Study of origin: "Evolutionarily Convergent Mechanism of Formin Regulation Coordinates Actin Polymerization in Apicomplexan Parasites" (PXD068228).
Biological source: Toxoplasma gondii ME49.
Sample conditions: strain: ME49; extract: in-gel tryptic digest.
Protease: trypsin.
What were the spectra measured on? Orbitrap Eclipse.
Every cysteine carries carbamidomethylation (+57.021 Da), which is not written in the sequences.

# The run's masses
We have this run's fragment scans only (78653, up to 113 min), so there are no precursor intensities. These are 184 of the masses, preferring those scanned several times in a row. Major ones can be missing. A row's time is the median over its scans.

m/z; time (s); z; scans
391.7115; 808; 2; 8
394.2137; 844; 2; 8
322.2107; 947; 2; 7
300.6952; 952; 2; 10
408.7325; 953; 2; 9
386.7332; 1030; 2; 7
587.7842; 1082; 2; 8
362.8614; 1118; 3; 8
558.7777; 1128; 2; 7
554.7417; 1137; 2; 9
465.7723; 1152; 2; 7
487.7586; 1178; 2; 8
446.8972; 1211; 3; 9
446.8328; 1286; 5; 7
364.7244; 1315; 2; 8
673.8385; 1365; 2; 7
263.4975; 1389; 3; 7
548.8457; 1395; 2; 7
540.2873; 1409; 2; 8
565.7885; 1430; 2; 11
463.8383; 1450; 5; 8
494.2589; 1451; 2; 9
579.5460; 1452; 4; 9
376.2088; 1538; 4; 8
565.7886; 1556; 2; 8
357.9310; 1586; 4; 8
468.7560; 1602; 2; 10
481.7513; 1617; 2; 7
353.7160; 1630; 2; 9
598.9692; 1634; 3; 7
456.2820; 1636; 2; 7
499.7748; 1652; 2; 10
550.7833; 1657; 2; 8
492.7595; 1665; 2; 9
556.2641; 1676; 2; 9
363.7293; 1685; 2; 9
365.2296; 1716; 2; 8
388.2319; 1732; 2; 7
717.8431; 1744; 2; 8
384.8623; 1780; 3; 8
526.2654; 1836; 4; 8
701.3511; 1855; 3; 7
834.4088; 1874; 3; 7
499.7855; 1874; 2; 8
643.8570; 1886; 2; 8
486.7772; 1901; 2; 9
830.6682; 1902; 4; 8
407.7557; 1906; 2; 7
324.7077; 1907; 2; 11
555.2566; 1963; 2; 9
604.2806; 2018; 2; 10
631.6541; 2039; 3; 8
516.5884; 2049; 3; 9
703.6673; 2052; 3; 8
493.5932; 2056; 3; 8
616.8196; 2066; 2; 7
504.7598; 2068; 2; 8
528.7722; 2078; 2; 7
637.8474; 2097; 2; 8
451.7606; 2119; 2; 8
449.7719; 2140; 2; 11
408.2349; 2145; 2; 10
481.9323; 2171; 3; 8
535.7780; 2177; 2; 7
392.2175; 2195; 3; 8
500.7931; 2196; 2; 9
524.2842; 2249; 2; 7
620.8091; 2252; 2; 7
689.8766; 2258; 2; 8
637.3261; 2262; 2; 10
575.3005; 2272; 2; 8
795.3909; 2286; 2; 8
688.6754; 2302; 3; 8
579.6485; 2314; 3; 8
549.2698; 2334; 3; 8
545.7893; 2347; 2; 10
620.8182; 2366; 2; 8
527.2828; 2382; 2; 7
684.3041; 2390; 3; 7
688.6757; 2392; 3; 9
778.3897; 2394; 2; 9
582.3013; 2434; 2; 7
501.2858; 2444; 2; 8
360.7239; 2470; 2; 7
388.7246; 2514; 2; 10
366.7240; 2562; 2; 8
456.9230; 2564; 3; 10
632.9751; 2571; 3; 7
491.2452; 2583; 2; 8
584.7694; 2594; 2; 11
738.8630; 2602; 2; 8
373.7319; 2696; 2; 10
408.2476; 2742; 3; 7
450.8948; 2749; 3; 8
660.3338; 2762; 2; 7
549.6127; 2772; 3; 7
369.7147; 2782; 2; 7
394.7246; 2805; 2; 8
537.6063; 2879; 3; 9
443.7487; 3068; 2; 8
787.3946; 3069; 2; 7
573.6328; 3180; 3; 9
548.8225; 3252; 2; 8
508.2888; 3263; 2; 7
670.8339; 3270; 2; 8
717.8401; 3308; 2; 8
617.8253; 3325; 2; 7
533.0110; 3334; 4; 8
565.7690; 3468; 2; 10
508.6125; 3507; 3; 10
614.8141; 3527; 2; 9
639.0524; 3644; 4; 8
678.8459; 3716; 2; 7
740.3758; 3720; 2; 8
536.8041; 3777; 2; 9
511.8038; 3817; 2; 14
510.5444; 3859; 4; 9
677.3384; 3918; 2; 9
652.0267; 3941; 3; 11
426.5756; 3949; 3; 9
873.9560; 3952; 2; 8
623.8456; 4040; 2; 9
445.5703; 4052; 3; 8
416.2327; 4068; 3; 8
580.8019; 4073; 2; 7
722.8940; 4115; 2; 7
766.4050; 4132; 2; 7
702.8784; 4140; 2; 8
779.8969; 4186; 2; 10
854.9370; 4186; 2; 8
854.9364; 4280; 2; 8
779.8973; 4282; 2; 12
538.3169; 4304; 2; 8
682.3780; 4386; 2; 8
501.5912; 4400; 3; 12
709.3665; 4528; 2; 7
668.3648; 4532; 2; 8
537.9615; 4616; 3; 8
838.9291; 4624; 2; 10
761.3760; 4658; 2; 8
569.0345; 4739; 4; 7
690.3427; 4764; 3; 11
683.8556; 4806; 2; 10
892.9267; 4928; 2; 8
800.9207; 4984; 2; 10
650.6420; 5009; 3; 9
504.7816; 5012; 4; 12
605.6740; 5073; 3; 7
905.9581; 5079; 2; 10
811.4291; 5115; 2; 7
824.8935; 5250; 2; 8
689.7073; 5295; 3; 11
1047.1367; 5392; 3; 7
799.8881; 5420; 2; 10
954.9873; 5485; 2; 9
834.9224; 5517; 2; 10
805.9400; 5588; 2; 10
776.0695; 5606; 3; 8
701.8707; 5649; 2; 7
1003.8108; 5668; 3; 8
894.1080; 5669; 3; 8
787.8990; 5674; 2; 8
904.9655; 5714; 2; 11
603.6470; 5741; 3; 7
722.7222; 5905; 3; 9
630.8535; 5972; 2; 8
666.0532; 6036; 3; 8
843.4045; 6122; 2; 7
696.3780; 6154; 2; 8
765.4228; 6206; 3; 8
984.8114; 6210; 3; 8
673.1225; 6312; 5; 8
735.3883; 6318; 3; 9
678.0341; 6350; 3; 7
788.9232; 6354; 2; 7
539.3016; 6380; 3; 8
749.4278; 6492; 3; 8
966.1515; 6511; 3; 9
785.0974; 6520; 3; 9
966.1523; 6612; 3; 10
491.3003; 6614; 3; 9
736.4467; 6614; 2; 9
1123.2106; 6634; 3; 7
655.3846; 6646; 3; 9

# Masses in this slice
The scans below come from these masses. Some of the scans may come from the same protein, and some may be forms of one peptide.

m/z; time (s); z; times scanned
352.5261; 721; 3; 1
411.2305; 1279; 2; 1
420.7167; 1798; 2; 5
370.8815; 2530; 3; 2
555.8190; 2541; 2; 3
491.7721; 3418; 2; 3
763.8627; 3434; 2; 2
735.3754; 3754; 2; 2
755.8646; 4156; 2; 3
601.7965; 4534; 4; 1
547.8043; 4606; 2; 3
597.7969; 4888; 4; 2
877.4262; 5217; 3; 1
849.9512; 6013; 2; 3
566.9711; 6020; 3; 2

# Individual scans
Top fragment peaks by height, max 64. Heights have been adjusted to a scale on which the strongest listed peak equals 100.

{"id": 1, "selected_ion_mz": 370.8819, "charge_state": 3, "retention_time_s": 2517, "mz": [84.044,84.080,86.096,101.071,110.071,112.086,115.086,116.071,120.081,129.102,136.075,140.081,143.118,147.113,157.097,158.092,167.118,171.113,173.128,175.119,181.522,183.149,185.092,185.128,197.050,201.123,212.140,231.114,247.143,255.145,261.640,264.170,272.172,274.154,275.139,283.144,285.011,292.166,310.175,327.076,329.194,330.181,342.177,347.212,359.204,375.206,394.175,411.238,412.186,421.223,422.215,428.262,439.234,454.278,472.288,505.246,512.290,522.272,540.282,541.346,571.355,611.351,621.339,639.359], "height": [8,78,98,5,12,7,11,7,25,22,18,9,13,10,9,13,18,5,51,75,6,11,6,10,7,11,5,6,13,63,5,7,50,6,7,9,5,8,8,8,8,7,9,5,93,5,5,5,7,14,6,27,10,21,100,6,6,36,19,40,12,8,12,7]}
Identified fragments: y1 at 175.12, y2 at 272.17, y3 at 359.20, y4 at 472.29, y5 at 571.36, b2 at 292.17, b3 at 439.23, b4 at 540.28, y1-NH3 at 158.09, y2-NH3 at 255.15, y3-NH3 at 342.18, y4-H2O at 454.28, b2-H2O at 274.15, b2-NH3 at 275.14, b3-H2O at 421.22, b4-H2O at 522.27, b4-H2O²⁺ at 261.64, b5-H2O at 621.34, a2 at 264.17, a3 at 411.24, a4 at 512.29, int SP-CO at 157.10, int TV-CO at 173.13, int SP at 185.09, int TV at 201.12, int YFT-H2O at 394.18, int YFT at 412.19, Imm-K-NH3 at 84.08, Imm-L/I at 86.10, Imm-R-NH3 at 112.09, Imm-F at 120.08, Imm-Y at 136.08
Best hit: KYFTVLSPR [99%]
From: Arginine decarboxylase (TGME49_280700, A0A125YK43)

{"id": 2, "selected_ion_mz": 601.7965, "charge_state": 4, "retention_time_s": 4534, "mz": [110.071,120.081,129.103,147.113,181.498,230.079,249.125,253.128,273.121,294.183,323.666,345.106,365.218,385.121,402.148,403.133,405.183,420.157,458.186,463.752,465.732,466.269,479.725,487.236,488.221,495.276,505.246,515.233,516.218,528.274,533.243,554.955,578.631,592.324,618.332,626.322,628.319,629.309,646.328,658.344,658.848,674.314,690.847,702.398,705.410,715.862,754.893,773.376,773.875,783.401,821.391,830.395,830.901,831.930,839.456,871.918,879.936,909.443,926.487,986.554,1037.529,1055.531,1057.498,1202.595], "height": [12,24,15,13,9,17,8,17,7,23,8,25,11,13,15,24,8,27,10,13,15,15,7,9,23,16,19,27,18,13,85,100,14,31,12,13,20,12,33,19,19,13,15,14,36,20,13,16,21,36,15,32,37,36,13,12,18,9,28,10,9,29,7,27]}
Identified fragments: y1 at 147.11, y2 at 294.18, y3 at 365.22, y4 at 466.27, y6 at 702.40, y7 at 839.46, y8 at 926.49, y8²⁺ at 463.75, y9 at 1055.53, y9²⁺ at 528.27, y11²⁺ at 658.34, y12²⁺ at 715.86, y13²⁺ at 773.38, y14²⁺ at 830.40, y15²⁺ at 879.94, b3 at 273.12, b4 at 420.16, b5 at 533.24, b6 at 646.33, b11 at 1202.60, y1-H2O at 129.10, y9-H2O at 1037.53, y14-H2O²⁺ at 821.39, b4-H2O at 402.15, b4-NH3 at 403.13, b5-H2O at 515.23, b5-NH3 at 516.22, b6-H2O at 628.32, b6-NH3 at 629.31, a5 at 505.25, a6 at 618.33, int ND at 230.08, int NDD at 345.11, int GSM(ox)I at 405.18, Imm-H at 110.07, Imm-F at 120.08, y11²⁺ isotope at 658.85, y13²⁺ isotope at 773.88, y14²⁺ isotope at 830.90
Best hit: QGSM(ox)ILVNDDLFESHVHTAFK [99%]
From: Arginine decarboxylase (TGME49_280700, A0A125YK43)

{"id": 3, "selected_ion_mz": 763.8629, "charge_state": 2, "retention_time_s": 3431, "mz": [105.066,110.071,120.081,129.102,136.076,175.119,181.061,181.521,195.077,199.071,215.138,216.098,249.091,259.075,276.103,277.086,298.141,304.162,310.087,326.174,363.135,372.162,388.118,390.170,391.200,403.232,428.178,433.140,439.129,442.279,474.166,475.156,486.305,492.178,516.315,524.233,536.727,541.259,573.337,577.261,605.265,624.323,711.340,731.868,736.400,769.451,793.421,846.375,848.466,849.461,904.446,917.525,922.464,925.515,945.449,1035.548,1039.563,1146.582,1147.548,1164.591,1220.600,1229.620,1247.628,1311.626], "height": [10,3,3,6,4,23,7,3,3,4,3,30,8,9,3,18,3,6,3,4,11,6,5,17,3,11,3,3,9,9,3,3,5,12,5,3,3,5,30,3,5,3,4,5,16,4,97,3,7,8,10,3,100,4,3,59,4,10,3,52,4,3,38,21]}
Identified fragments: y1 at 175.12, y2 at 304.16, y3 at 403.23, y4 at 516.32, y5 at 573.34, y6 at 736.40, y7 at 793.42, y8 at 922.46, y9 at 1035.55, y10 at 1164.59, y11 at 1311.63, b2 at 216.10, b3 at 363.14, b4 at 492.18, b5 at 605.27, y8-H2O at 904.45, y10-H2O at 1146.58, y11-CH4SO at 1247.63, y12-H2O²⁺ at 711.34, b2-NH3 at 199.07, b4-CH4SO at 428.18, b4-H2O at 474.17, b4-NH3 at 475.16, b5-CH4SO at 541.26, prec-CH4SO²⁺ at 731.87, int M(ox)E-CO at 249.09, int M(ox)E-H2O at 259.08, int QM(ox) at 276.10, int M(ox)E at 277.09, int M(ox)EL-H2O at 372.16, int M(ox)EL at 390.17, int GYGL at 391.20, Imm-Y at 136.08
Best hit: SQM(ox)ELEGYGLVER [99%]
From: Arginine decarboxylase (TGME49_280700, A0A125YK43)

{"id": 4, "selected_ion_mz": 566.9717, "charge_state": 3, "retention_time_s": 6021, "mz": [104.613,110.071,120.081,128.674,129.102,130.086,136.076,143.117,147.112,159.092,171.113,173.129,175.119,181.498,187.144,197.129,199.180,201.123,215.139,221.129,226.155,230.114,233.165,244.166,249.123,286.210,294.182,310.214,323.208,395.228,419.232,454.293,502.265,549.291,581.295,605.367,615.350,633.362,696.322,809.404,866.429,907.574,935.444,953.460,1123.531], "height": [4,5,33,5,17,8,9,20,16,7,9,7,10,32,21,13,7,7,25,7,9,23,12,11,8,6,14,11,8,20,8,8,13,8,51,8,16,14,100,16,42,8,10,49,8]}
Identified fragments: y1 at 147.11, y2 at 294.18, y3 at 395.23, y5 at 581.30, y6 at 696.32, y7 at 809.40, y8 at 866.43, y9 at 953.46, b2 at 215.14, b6 at 633.36, y1-H2O at 129.10, y1-NH3 at 130.09, y9-H2O at 935.44, b2-H2O at 197.13, b3-H2O at 310.21, b6-H2O at 615.35, a2 at 187.14, a6 at 605.37, int GL-CO at 143.12, int GL at 171.11, int LS-CO at 173.13, int LS at 201.12, int FT-CO at 221.13, int FT at 249.12, int LFTG at 419.23, Imm-F at 120.08
Best hit: ITLFTGLSGLDGETFK [99%]
From: Arginine decarboxylase (TGME49_280700, A0A125YK43)

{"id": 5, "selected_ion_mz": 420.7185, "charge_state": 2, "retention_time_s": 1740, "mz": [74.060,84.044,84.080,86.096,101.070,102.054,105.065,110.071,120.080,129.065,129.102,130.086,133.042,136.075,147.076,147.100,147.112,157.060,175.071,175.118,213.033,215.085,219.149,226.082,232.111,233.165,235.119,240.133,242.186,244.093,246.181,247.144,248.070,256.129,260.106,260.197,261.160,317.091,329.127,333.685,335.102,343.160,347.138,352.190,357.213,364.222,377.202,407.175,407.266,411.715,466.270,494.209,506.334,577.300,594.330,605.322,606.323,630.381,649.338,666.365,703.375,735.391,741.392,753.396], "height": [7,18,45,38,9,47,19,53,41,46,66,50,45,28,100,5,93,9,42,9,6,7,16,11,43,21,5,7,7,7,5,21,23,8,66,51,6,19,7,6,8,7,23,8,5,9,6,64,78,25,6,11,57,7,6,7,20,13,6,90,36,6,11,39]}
Identified fragments: y1 at 147.11, y2 at 260.20, y3 at 407.27, y4 at 506.33, y5 at 666.37, y5²⁺ at 333.69, y6 at 753.40, y6²⁺ at 377.20, b2 at 175.07, b3 at 335.10, y1-H2O at 129.10, y1-NH3 at 130.09, y2-H2O at 242.19, y5-NH3 at 649.34, y6-H2O at 735.39, b2-H2O at 157.06, b3-H2O at 317.09, a2 at 147.08, prec-H2O²⁺ at 411.72, int VF-CO at 219.15, int CV-CO at 232.11, int FL-CO at 233.17, int VF at 247.14, int SC at 248.07, int CV at 260.11, int FL at 261.16, int SCV-H2O at 329.13, int SCV at 347.14, int CVF at 407.18, int SCVF at 494.21, Imm-K-NH3 at 84.08, Imm-L/I at 86.10, Imm-F at 120.08, Imm-C(cam) at 133.04
Best hit: SSCVFLK [99%]
From: Arginine decarboxylase (TGME49_280700, A0A125YK43)

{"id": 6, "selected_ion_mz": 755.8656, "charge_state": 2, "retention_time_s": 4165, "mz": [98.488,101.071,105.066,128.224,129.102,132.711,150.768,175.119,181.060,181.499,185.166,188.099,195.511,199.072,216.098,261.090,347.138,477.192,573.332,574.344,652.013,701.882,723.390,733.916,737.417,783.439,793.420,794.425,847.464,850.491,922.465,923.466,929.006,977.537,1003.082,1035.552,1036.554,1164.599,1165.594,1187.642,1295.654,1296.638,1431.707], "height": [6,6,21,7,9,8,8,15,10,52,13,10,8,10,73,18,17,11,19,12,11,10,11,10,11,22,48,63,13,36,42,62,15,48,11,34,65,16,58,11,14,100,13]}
Against scan 3, the neutral mass is about 15.99 Da lighter. Recurring here: that scan's b2, y1, y5, y7, y8, y9 and y10. Shifted by that mass: that scan's b3 to 347.14, y11 to 1295.65.
Identified fragments: y1 at 175.12, y5 at 573.33, y7 at 793.42, y8 at 922.47, y9 at 1035.55, y10 at 1164.60, y11 at 1295.65, b2 at 216.10, b3 at 347.14, b2-NH3 at 199.07, a2 at 188.10, Imm-Q at 101.07
Best hit: SQMELEGYGLVER [99%]
From: Arginine decarboxylase (TGME49_280700, A0A125YK43)

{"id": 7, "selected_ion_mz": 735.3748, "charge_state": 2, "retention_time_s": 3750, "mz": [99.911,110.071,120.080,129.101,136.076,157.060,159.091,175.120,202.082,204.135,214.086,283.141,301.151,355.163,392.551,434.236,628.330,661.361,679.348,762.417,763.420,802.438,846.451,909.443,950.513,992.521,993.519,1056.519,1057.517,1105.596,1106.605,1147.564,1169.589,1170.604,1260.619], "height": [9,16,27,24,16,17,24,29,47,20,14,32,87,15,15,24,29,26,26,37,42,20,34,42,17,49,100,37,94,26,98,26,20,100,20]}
Identified fragments: y1 at 175.12, y4 at 434.24, y6 at 661.36, y7 at 762.42, y8 at 909.44, y9 at 1056.52, y10 at 1169.59, b2 at 202.08, b3 at 301.15, y9-CH4SO at 992.52, y10-CH4SO at 1105.60, b3-H2O at 283.14, Imm-F at 120.08
Best hit: NSVLFM(ox)TNIGTTR [99%]
From: Arginine decarboxylase (TGME49_280700, A0A125YK43)

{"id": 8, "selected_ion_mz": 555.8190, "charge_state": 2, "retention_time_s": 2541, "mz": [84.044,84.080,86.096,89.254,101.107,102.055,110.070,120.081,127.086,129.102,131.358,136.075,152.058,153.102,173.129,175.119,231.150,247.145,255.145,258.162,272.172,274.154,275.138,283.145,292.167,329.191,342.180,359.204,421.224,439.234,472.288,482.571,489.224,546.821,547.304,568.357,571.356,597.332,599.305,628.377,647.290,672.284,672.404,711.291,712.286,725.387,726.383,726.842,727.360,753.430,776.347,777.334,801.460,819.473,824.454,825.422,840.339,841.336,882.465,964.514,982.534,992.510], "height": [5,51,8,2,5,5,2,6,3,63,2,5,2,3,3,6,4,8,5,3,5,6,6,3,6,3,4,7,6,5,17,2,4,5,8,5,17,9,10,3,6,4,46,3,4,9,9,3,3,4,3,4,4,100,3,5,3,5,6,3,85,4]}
Same neutral mass as scan 1, in a different charge state and at about the same time. Recurring here: scan 1's b2, b3, y1, y2, y3, y4 and y5.
Identified fragments: y1 at 175.12, y2 at 272.17, y3 at 359.20, y4 at 472.29, y5 at 571.36, y6 at 672.40, y7 at 819.47, y8 at 982.53, b2 at 292.17, b3 at 439.23, y2-NH3 at 255.15, y3-NH3 at 342.18, y7-H2O at 801.46, b2-H2O at 274.15, b2-NH3 at 275.14, b3-H2O at 421.22, a1 at 101.11, prec-NH3²⁺ at 547.30, Imm-K-NH3 at 84.08, Imm-L/I at 86.10, Imm-F at 120.08, Imm-Y at 136.08
Best hit: KYFTVLSPR [99%]
From: Arginine decarboxylase (TGME49_280700, A0A125YK43)

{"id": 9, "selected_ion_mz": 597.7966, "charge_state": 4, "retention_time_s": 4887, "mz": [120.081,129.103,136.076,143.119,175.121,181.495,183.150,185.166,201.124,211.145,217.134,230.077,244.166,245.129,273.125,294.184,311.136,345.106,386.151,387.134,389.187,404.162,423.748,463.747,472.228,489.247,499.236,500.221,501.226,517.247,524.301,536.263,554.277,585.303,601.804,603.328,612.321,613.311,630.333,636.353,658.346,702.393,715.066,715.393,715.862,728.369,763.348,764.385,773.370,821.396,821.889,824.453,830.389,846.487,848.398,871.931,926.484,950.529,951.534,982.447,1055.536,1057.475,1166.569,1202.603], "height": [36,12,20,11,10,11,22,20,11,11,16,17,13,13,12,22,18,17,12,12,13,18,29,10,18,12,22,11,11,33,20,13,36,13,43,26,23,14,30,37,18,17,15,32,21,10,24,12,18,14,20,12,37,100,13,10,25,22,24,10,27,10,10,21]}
Relative to scan 2, the neutral mass is about 16.00 Da lighter. Recurring here: scan 2's y6, y8, y8²⁺, y9, y11²⁺, y12²⁺, y13²⁺ and y14²⁺. Shifted by that mass: that scan's b4 to 404.16, b5 to 517.25, b6 to 630.33.
Identified fragments: y2 at 294.18, y5 at 603.33, y6 at 702.39, y8 at 926.48, y8²⁺ at 463.75, y9 at 1055.54, y10 at 1202.60, y10²⁺ at 601.80, y11²⁺ at 658.35, y12²⁺ at 715.86, y13²⁺ at 773.37, y14²⁺ at 830.39, b3 at 273.13, b4 at 404.16, b5 at 517.25, b6 at 630.33, y1-H2O at 129.10, y14-H2O²⁺ at 821.40, y14-NH3²⁺ at 821.89, b4-H2O at 386.15, b4-NH3 at 387.13, b5-H2O at 499.24, b5-NH3 at 500.22, b6-H2O at 612.32, b6-NH3 at 613.31, a3 at 245.13, int ND at 230.08, int NDD at 345.11, int GSMI at 389.19, Imm-F at 120.08
Best hit: QGSMILVNDDLFESHVHTAFK [99%]
From: Arginine decarboxylase (TGME49_280700, A0A125YK43)

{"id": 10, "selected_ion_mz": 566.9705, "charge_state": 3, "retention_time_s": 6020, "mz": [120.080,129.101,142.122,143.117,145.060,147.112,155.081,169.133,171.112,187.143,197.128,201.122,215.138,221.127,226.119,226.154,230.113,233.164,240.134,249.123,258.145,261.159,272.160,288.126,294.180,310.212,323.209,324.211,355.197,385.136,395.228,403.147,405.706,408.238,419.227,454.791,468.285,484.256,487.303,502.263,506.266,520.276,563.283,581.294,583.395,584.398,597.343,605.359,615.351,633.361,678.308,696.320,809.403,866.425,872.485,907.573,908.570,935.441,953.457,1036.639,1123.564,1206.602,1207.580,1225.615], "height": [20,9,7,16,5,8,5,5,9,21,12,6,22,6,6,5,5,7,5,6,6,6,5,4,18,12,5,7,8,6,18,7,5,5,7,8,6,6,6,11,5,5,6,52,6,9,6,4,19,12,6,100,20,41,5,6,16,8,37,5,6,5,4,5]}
Same precursor as scan 4 and at about the same time. Recurring here: scan 4's y1, y2, y3, y5, y6, y7, y8 and y9.
Identified fragments: y1 at 147.11, y2 at 294.18, y3 at 395.23, y5 at 581.29, y6 at 696.32, y7 at 809.40, y8 at 866.43, y9 at 953.46, y11 at 1123.56, b2 at 215.14, b6 at 633.36, y1-H2O at 129.10, y4-H2O at 506.27, y5-H2O at 563.28, y6-H2O at 678.31, y9-H2O at 935.44, y12-H2O at 1206.60, y12-NH3 at 1207.58, b2-H2O at 197.13, b3-H2O at 310.21, b6-H2O at 615.35, b9-H2O at 872.49, a2 at 187.14, int GL-CO at 143.12, int SG at 145.06, int GL at 171.11, int LS at 201.12, int FT-CO at 221.13, int LF-CO at 233.16, int GLS-H2O at 240.13, int FT at 249.12, int GLS at 258.15, int LF at 261.16, int TGL at 272.16, int DGET at 403.15, int LFTG at 419.23, Imm-F at 120.08
Best hit: ITLFTGLSGLDGETFK [99%]
From: Arginine decarboxylase (TGME49_280700, A0A125YK43)

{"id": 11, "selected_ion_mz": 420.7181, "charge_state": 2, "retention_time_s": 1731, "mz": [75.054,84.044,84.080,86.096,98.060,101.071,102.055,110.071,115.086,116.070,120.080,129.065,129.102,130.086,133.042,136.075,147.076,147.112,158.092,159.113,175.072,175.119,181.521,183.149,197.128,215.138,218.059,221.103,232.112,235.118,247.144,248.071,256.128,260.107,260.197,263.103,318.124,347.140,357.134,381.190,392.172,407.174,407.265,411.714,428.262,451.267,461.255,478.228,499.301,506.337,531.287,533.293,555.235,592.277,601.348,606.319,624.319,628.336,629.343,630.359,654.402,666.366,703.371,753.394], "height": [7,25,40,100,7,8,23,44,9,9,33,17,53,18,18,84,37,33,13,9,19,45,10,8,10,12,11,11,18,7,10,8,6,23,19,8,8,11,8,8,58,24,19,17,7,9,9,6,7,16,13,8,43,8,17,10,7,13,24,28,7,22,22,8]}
Same precursor as scan 5 and at about the same time. The peaks in common include that scan's b2, y1, y2, y3, y4, y5 and y6.
Identified fragments: y1 at 147.11, y2 at 260.20, y3 at 407.27, y4 at 506.34, y5 at 666.37, y6 at 753.39, b2 at 175.07, y1-H2O at 129.10, y1-NH3 at 130.09, a2 at 147.08, prec-H2O²⁺ at 411.71, int SCV at 347.14, int CVF at 407.17, Imm-K-NH3 at 84.08, Imm-L/I at 86.10, Imm-F at 120.08, Imm-C(cam) at 133.04
Best hit: SSCVFLK [99%]
From: Arginine decarboxylase (TGME49_280700, A0A125YK43)
Likely also present: RLSAAEVAAVDR (3+), giving y1 at 175.12, b4 at 428.26, b5 at 499.30, y5 at 531.29, y6 at 630.36

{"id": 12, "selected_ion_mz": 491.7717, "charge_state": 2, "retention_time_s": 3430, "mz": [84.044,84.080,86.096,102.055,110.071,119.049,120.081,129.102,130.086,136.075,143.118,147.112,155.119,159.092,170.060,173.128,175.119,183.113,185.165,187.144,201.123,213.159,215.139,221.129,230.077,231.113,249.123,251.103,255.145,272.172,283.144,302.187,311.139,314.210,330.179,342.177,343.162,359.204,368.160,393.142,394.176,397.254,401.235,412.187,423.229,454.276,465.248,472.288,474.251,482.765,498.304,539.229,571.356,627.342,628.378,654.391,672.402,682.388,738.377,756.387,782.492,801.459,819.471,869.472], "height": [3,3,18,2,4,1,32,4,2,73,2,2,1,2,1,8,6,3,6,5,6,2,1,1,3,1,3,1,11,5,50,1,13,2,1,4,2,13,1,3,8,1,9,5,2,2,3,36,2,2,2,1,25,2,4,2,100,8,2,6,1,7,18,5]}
Against scan 8, this peptide measures about 128.09 Da lighter. Recurring here: scan 8's y1, y2, y3, y4, y5, y6 and y7. Shifted by that mass: scan 8's b3 to 311.14 (b2 here).
Identified fragments: y1 at 175.12, y2 at 272.17, y3 at 359.20, y4 at 472.29, y5 at 571.36, y6 at 672.40, y7 at 819.47, b2 at 311.14, b3 at 412.19, y2-NH3 at 255.15, y3-NH3 at 342.18, y4-H2O at 454.28, y6-H2O at 654.39, y7-H2O at 801.46, y7-H2O²⁺ at 401.24, b3-H2O at 394.18, a2 at 283.14, prec-H2O²⁺ at 482.77, int TV-CO at 173.13, int TV-H2O at 183.11, int VL-CO at 185.17, int TV at 201.12, int VL at 213.16, int FT-CO at 221.13, int FT-H2O at 231.11, int FT at 249.12, Imm-L/I at 86.10, Imm-F at 120.08, Imm-Y at 136.08
Best hit: YFTVLSPR [99%]
From: Arginine decarboxylase (TGME49_280700, A0A125YK43)

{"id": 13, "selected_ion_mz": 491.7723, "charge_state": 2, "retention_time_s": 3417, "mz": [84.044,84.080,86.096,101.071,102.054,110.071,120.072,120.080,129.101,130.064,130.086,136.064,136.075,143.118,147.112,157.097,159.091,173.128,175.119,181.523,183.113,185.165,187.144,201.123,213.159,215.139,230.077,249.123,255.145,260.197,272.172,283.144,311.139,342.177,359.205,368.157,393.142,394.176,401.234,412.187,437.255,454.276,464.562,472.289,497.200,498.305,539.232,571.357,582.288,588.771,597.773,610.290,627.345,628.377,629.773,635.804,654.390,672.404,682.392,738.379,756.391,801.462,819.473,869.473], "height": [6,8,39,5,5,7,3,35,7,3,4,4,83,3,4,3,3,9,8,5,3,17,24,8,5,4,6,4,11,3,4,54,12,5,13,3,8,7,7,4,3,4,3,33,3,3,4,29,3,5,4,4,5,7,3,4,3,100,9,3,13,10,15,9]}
Same precursor as scan 12 and at about the same time. Recurring here: scan 12's b3, y1, y2, y3, y4, y5, y6 and y7.
Identified fragments: y1 at 175.12, y2 at 272.17, y3 at 359.21, y4 at 472.29, y5 at 571.36, y6 at 672.40, y7 at 819.47, b2 at 311.14, b3 at 412.19, y2-NH3 at 255.15, y3-NH3 at 342.18, y4-H2O at 454.28, y6-H2O at 654.39, y7-H2O at 801.46, y7-H2O²⁺ at 401.23, b3-H2O at 394.18, a2 at 283.14, int TV-CO at 173.13, int TV-H2O at 183.11, int VL-CO at 185.17, int TV at 201.12, int VL at 213.16, int FT at 249.12, Imm-L/I at 86.10, Imm-F at 120.08, Imm-Y at 136.08
Best hit: YFTVLSPR [99%]
From: Arginine decarboxylase (TGME49_280700, A0A125YK43)

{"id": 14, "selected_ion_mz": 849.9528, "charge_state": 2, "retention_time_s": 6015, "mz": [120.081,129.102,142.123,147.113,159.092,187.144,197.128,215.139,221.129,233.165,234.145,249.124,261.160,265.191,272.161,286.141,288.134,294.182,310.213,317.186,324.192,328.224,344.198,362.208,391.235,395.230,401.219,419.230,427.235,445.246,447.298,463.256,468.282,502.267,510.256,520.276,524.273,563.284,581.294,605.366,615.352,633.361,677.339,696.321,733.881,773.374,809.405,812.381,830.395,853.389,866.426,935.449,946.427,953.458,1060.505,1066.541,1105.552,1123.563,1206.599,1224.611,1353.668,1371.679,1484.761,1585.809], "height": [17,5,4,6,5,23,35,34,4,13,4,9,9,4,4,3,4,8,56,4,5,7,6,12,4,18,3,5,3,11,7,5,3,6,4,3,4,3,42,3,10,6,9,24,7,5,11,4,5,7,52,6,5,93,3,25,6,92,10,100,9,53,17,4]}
Same neutral mass as scan 10, in a different charge state and at about the same time. Shared peaks include that scan's y2, y3, y5, y6, y7, y8, y9 and y11.
Identified fragments: y1 at 147.11, y2 at 294.18, y3 at 395.23, y4 at 524.27, y5 at 581.29, y6 at 696.32, y7 at 809.41, y8 at 866.43, y9 at 953.46, y10 at 1066.54, y11 at 1123.56, y12 at 1224.61, y13 at 1371.68, y14 at 1484.76, y15 at 1585.81, b2 at 215.14, b3 at 328.22, b6 at 633.36, y1-H2O at 129.10, y5-H2O at 563.28, y9-H2O at 935.45, y11-H2O at 1105.55, y12-H2O at 1206.60, y13-H2O at 1353.67, y13-H2O²⁺ at 677.34, y14-H2O²⁺ at 733.88, b2-H2O at 197.13, b3-H2O at 310.21, b6-H2O at 615.35, a2 at 187.14, a6 at 605.37, int FT-CO at 221.13, int LF-CO at 233.17, int FT at 249.12, int LF at 261.16, int TGL at 272.16, int GLD at 286.14, int TLF-H2O at 344.20, int TLF at 362.21, int LFTG at 419.23, int TLFT at 463.26, Imm-F at 120.08
Best hit: ITLFTGLSGLDGETFK [99%]
From: Arginine decarboxylase (TGME49_280700, A0A125YK43)

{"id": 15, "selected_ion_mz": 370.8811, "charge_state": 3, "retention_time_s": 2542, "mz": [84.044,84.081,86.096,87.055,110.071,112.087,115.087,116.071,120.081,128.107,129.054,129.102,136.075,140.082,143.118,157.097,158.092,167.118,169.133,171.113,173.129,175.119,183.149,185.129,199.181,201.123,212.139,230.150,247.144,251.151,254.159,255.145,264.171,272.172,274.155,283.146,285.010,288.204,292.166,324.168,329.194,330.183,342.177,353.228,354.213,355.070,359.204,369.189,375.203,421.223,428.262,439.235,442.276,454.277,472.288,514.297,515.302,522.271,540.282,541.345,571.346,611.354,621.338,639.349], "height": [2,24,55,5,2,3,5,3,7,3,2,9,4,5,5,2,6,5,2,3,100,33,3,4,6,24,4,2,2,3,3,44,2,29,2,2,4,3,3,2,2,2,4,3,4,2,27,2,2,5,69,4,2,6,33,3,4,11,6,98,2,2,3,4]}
Same neutral mass as scan 8, at another charge and at about the same time. The peaks in common include that scan's b2, b3, y1, y2, y3 and y4.
Identified fragments: y1 at 175.12, y2 at 272.17, y3 at 359.20, y4 at 472.29, b2 at 292.17, b3 at 439.24, b4 at 540.28, b5 at 639.35, y1-NH3 at 158.09, y2-H2O at 254.16, y2-NH3 at 255.15, y3-NH3 at 342.18, y4-H2O at 454.28, b2-H2O at 274.16, b3-H2O at 421.22, b4-H2O at 522.27, b5-H2O at 621.34, a2 at 264.17, a5 at 611.35, int TV-CO at 173.13, int TV at 201.12, Imm-K-NH3 at 84.08, Imm-L/I at 86.10, Imm-R-NH3 at 112.09, Imm-F at 120.08, Imm-Y at 136.08
Best hit: KYFTVLSPR [99%]
From: Arginine decarboxylase (TGME49_280700, A0A125YK43)

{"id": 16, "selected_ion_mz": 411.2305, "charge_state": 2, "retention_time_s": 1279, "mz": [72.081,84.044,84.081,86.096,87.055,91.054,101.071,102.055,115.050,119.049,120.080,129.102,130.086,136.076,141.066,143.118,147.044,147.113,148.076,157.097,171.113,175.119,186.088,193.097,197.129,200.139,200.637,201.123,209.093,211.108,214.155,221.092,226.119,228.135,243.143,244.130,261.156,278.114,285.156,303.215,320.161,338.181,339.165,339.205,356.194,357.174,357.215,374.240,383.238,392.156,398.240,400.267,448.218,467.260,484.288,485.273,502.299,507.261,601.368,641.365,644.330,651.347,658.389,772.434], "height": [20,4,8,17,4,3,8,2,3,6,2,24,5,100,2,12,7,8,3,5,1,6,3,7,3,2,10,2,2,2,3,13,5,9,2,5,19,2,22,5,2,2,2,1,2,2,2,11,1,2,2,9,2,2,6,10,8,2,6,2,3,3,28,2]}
Identified fragments: y1 at 147.11, y2 at 261.16, y3 at 374.24, y4 at 502.30, y5 at 601.37, y6 at 658.39, b2 at 221.09, b3 at 320.16, b4 at 448.22, y1-H2O at 129.10, y1-NH3 at 130.09, y2-H2O at 243.14, y2-NH3 at 244.13, y3-NH3 at 357.22, y4-H2O at 484.29, y4-NH3 at 485.27, y6-NH3 at 641.37, a2 at 193.10, int GV at 157.10, int VQ-CO at 200.14, int VQ at 228.14, int QIN at 356.19, int GVQI at 398.24, Imm-V at 72.08, Imm-Q-NH3 at 84.04, Imm-K-NH3 at 84.08, Imm-L/I at 86.10, Imm-N at 87.06, Imm-Q at 101.07, Imm-Y at 136.08
Best hit: YGVQINK [99%]
From: Arginine decarboxylase (TGME49_280700, A0A125YK43)
Likely also present: GGAVENLEVKEDPKR (4+), giving b2 at 115.05, y1 at 175.12, b3 at 186.09, b4 at 285.16, y2 at 303.22, y3 at 400.27, y6 at 772.43

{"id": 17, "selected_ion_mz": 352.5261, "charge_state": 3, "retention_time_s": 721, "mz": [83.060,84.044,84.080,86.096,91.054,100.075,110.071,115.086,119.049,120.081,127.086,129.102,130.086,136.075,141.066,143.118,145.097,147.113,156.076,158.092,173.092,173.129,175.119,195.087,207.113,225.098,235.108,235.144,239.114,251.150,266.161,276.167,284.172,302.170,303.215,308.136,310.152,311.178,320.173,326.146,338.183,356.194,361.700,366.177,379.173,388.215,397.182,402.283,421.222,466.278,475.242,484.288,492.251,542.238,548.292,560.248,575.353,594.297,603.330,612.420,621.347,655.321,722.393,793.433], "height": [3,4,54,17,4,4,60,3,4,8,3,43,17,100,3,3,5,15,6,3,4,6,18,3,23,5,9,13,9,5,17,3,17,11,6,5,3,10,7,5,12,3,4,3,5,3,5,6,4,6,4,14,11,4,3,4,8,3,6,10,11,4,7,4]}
Identified fragments: y1 at 147.11, y2 at 284.17, y4 at 484.29, y5 at 621.35, y5²⁺ at 311.18, y6 at 722.39, y6²⁺ at 361.70, y7 at 793.43, y1-H2O at 129.10, y1-NH3 at 130.09, y2-H2O at 266.16, y4-H2O at 466.28, y5-H2O²⁺ at 302.17, y7-H2O²⁺ at 388.22, a2 at 235.14, int AT-CO at 145.10, int AT at 173.09, int YA-CO at 207.11, int HS at 225.10, int YA at 235.11, int TH at 239.11, int IH at 251.15, int THS-H2O at 308.14, int ATH at 310.15, int HSI-H2O at 320.17, int THS at 326.15, int HSI at 338.18, int ATHS at 397.18, int HSIH at 475.24, Imm-K-NH3 at 84.08, Imm-L/I at 86.10, Imm-H at 110.07, Imm-Y at 136.08
Best hit: VYATHSIHK [99%]
From: Arginine decarboxylase (TGME49_280700, A0A125YK43)

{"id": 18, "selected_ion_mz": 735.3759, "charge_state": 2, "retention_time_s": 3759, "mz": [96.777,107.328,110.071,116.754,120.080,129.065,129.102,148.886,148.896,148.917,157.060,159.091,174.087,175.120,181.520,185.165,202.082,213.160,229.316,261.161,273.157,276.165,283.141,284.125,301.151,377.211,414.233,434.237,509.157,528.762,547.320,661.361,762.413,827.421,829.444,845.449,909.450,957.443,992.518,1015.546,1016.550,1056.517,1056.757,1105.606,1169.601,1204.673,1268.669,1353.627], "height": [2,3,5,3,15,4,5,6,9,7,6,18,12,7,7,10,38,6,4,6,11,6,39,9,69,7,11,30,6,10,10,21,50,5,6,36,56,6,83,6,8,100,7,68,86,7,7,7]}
Same precursor as scan 7 and at about the same time. Shared peaks include that scan's b3, y1, y4, y6, y7, y8, y9 and y10.
Identified fragments: y1 at 175.12, y2 at 276.17, y3 at 377.21, y4 at 434.24, y5 at 547.32, y6 at 661.36, y7 at 762.41, y8 at 909.45, y9 at 1056.52, y9²⁺ at 528.76, y10 at 1169.60, y11 at 1268.67, b2 at 202.08, b3 at 301.15, b4 at 414.23, y8-CH4SO at 845.45, y9-CH4SO at 992.52, y10-CH4SO at 1105.61, y11-CH4SO at 1204.67, b3-H2O at 283.14, b3-NH3 at 284.13, a2 at 174.09, a3 at 273.16, int VL-CO at 185.17, int VL at 213.16, int LF at 261.16, Imm-F at 120.08
Best hit: NSVLFM(ox)TNIGTTR [99%]
From: Arginine decarboxylase (TGME49_280700, A0A125YK43)

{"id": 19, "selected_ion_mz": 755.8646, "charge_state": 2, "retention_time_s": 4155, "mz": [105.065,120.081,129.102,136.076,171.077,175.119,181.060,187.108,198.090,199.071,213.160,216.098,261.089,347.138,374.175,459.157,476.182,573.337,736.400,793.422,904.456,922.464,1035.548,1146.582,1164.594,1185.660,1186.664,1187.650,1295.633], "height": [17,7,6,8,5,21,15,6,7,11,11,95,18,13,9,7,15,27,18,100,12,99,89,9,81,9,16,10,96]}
Same precursor as scan 6 and at about the same time. The peaks in common include scan 6's b3, y1, y5, y7, y8, y9, y10 and y11.
Identified fragments: y1 at 175.12, y5 at 573.34, y6 at 736.40, y7 at 793.42, y8 at 922.46, y9 at 1035.55, y10 at 1164.59, y11 at 1295.63, b2 at 216.10, b3 at 347.14, b4 at 476.18, y8-H2O at 904.46, y10-H2O at 1146.58, b2-H2O at 198.09, b2-NH3 at 199.07, b4-NH3 at 459.16, int LV at 213.16, int ME at 261.09, int MEL at 374.18, Imm-Y at 136.08
Best hit: SQMELEGYGLVER [99%]
From: Arginine decarboxylase (TGME49_280700, A0A125YK43)

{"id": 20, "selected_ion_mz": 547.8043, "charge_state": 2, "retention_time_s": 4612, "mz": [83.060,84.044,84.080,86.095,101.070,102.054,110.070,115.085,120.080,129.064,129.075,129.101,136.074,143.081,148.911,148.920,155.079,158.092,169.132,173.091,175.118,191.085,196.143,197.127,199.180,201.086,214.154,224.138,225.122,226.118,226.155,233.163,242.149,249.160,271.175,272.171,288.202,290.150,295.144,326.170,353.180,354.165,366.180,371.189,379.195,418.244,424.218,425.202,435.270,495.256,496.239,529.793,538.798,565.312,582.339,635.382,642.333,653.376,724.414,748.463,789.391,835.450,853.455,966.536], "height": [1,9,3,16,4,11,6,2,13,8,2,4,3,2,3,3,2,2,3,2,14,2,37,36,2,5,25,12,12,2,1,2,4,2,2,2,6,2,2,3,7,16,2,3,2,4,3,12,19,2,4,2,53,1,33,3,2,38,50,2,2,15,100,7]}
Identified fragments: y1 at 175.12, y2 at 288.20, y3 at 435.27, y4 at 582.34, y5 at 653.38, y6 at 724.41, y7 at 853.46, y8 at 966.54, b2 at 242.15, b3 at 371.19, y1-NH3 at 158.09, y2-NH3 at 271.18, y3-NH3 at 418.24, y4-NH3 at 565.31, y7-H2O at 835.45, b2-H2O at 224.14, b2-NH3 at 225.12, b3-H2O at 353.18, b3-NH3 at 354.17, b4-H2O at 424.22, b4-NH3 at 425.20, b5-H2O at 495.26, b5-NH3 at 496.24, b7-H2O at 789.39, a1 at 101.07, a2 at 214.15, prec-H2O²⁺ at 538.80, int AA-CO at 115.09, int AA at 143.08, int EA-CO at 173.09, int EA at 201.09, int AAF at 290.15, int FF at 295.14, int AFF at 366.18, Imm-E-H2O at 84.04, Imm-L/I at 86.10, Imm-E at 102.05, Imm-F at 120.08
Best hit: QIEAAFFIR [99%]
From: Arginine decarboxylase (TGME49_280700, A0A125YK43)

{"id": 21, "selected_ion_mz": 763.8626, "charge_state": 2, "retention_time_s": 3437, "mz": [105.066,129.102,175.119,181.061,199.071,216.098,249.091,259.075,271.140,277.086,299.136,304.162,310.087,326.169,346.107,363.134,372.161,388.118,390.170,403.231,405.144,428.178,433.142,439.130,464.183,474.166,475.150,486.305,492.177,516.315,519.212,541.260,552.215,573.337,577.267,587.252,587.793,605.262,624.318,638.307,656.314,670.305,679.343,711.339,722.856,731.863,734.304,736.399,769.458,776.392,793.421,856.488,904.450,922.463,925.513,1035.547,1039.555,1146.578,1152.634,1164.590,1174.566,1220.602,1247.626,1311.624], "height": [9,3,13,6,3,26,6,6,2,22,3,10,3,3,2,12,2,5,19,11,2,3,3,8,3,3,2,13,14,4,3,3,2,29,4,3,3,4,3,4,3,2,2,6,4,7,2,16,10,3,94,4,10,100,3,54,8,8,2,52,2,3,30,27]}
Same precursor as scan 3 and at about the same time. Shared peaks include scan 3's y4, y5, y6, y7, y8, y9, y10 and y11.
Identified fragments: y1 at 175.12, y2 at 304.16, y3 at 403.23, y4 at 516.32, y5 at 573.34, y6 at 736.40, y7 at 793.42, y8 at 922.46, y9 at 1035.55, y10 at 1164.59, y11 at 1311.62, y11²⁺ at 656.31, b2 at 216.10, b3 at 363.13, b4 at 492.18, b5 at 605.26, b6 at 734.30, y7-NH3 at 776.39, y8-H2O at 904.45, y10-H2O at 1146.58, y11-CH4SO at 1247.63, y11-CH4SO²⁺ at 624.32, y12-H2O²⁺ at 711.34, b2-NH3 at 199.07, b3-CH4SO at 299.14, b3-NH3 at 346.11, b4-CH4SO at 428.18, b4-H2O at 474.17, b4-NH3 at 475.15, b5-CH4SO at 541.26, b5-H2O at 587.25, b6-CH4SO at 670.31, a4 at 464.18, a5 at 577.27, prec-CH4SO²⁺ at 731.86, int M(ox)E-CO at 249.09, int M(ox)E-H2O at 259.08, int M(ox)E at 277.09, int M(ox)EL-H2O at 372.16, int M(ox)EL at 390.17, int QM(ox)E at 405.14, int M(ox)ELE at 519.21
Best hit: SQM(ox)ELEGYGLVER [99%]
From: Arginine decarboxylase (TGME49_280700, A0A125YK43)

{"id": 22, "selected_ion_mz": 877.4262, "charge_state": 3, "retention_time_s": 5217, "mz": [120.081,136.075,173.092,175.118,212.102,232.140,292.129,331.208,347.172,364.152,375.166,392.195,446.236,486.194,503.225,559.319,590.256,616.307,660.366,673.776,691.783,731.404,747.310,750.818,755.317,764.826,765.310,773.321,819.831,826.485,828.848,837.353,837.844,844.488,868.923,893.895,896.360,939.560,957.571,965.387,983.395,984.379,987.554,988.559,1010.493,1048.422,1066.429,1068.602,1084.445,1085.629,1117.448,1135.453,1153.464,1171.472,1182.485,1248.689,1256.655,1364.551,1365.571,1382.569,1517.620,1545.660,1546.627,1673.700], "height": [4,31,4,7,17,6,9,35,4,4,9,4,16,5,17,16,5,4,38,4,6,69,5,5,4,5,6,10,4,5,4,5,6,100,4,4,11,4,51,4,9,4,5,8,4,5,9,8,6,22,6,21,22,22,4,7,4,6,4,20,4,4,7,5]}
Identified fragments: y1 at 175.12, y2 at 232.14, y3 at 331.21, y4 at 446.24, y5 at 559.32, y6 at 660.37, y7 at 731.40, y8 at 844.49, y9 at 957.57, y10 at 1085.63, y11 at 1248.69, b3 at 364.15, b6 at 765.31, b7 at 896.36, b8 at 983.40, b9 at 1084.45, b10 at 1171.47, b12 at 1382.57, b12²⁺ at 691.78, b13²⁺ at 773.32, b14 at 1673.70, b14²⁺ at 837.35, b15²⁺ at 893.90, y8-H2O at 826.49, y9-H2O at 939.56, y10-NH3 at 1068.60, b6-H2O at 747.31, b8-H2O at 965.39, b9-H2O at 1066.43, b10-H2O at 1153.46, b12-H2O at 1364.55, a2 at 173.09, int PN at 212.10, int YQ at 292.13, int PNY at 375.17, int PNYQ at 503.23, int PNYQI at 616.31, Imm-Y at 136.08
Best hit: EAYYTHMSTSPNYQILATLDVGR [99%]
From: Arginine decarboxylase (TGME49_280700, A0A125YK43)

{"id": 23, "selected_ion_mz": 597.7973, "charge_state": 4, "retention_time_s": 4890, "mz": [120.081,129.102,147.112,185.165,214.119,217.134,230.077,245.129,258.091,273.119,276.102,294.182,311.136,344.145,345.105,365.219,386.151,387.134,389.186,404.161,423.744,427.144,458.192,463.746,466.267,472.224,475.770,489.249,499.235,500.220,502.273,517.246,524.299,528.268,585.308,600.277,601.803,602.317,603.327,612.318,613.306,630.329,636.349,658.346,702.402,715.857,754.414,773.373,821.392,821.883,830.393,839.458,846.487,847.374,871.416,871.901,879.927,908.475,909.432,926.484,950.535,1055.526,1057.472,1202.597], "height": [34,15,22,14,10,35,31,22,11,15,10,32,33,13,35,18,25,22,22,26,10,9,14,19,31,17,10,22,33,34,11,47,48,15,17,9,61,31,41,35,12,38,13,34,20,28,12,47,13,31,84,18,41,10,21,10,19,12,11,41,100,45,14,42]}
Same precursor as scan 9 and at about the same time. The peaks in common include scan 9's y8²⁺, y9, y10, y10²⁺, y11²⁺, y12²⁺, y13²⁺ and y14²⁺.
Identified fragments: y1 at 147.11, y2 at 294.18, y3 at 365.22, y4 at 466.27, y5 at 603.33, y6 at 702.40, y7 at 839.46, y8 at 926.48, y8²⁺ at 463.75, y9 at 1055.53, y9²⁺ at 528.27, y10 at 1202.60, y10²⁺ at 601.80, y11²⁺ at 658.35, y12²⁺ at 715.86, y13²⁺ at 773.37, y14²⁺ at 830.39, y15²⁺ at 879.93, b3 at 273.12, b4 at 404.16, b5 at 517.25, b6 at 630.33, y1-H2O at 129.10, y8-H2O at 908.48, y14-H2O²⁺ at 821.39, y14-NH3²⁺ at 821.88, y15-NH3²⁺ at 871.42, b4-H2O at 386.15, b4-NH3 at 387.13, b5-H2O at 499.24, b5-NH3 at 500.22, b6-H2O at 612.32, b6-NH3 at 613.31, a5 at 489.25, int VN at 214.12, int ND at 230.08, int GSM-H2O at 258.09, int GSM at 276.10, int DDL at 344.15, int NDD at 345.11, int GSMI at 389.19, int NDDL at 458.19, Imm-F at 120.08
Best hit: QGSMILVNDDLFESHVHTAFK [99%]
From: Arginine decarboxylase (TGME49_280700, A0A125YK43)

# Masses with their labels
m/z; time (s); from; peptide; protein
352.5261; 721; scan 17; VYATHSIHK; Arginine decarboxylase (A0A125YK43)
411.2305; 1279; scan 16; YGVQINK; Arginine decarboxylase (A0A125YK43)
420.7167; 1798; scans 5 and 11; SSCVFLK; Arginine decarboxylase (A0A125YK43)
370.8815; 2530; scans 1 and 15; KYFTVLSPR; Arginine decarboxylase (A0A125YK43)
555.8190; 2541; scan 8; KYFTVLSPR; Arginine decarboxylase (A0A125YK43)
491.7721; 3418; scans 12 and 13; YFTVLSPR; Arginine decarboxylase (A0A125YK43)
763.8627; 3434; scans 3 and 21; SQM(ox)ELEGYGLVER; Arginine decarboxylase (A0A125YK43)
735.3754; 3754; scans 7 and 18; NSVLFM(ox)TNIGTTR; Arginine decarboxylase (A0A125YK43)
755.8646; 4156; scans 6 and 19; SQMELEGYGLVER; Arginine decarboxylase (A0A125YK43)
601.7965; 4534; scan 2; QGSM(ox)ILVNDDLFESHVHTAFK; Arginine decarboxylase (A0A125YK43)
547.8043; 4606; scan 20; QIEAAFFIR; Arginine decarboxylase (A0A125YK43)
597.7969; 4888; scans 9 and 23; QGSMILVNDDLFESHVHTAFK; Arginine decarboxylase (A0A125YK43)
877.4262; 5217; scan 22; EAYYTHMSTSPNYQILATLDVGR; Arginine decarboxylase (A0A125YK43)
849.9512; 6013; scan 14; ITLFTGLSGLDGETFK; Arginine decarboxylase (A0A125YK43)
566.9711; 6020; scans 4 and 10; ITLFTGLSGLDGETFK; Arginine decarboxylase (A0A125YK43)

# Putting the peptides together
- Scans 1, 2, 3, 4, 5, 6, 7, 8, 9, 10, 11, 12, 13, 14, 15, 16, 17, 18, 19, 20, 21, 22 and 23: 11 peptides of Arginine decarboxylase (TGME49_280700, A0A125YK43). These scans cover residues 736-744, 751-816, 827-835, 881-896, 904-910 and 914-933 of its 1225 residues.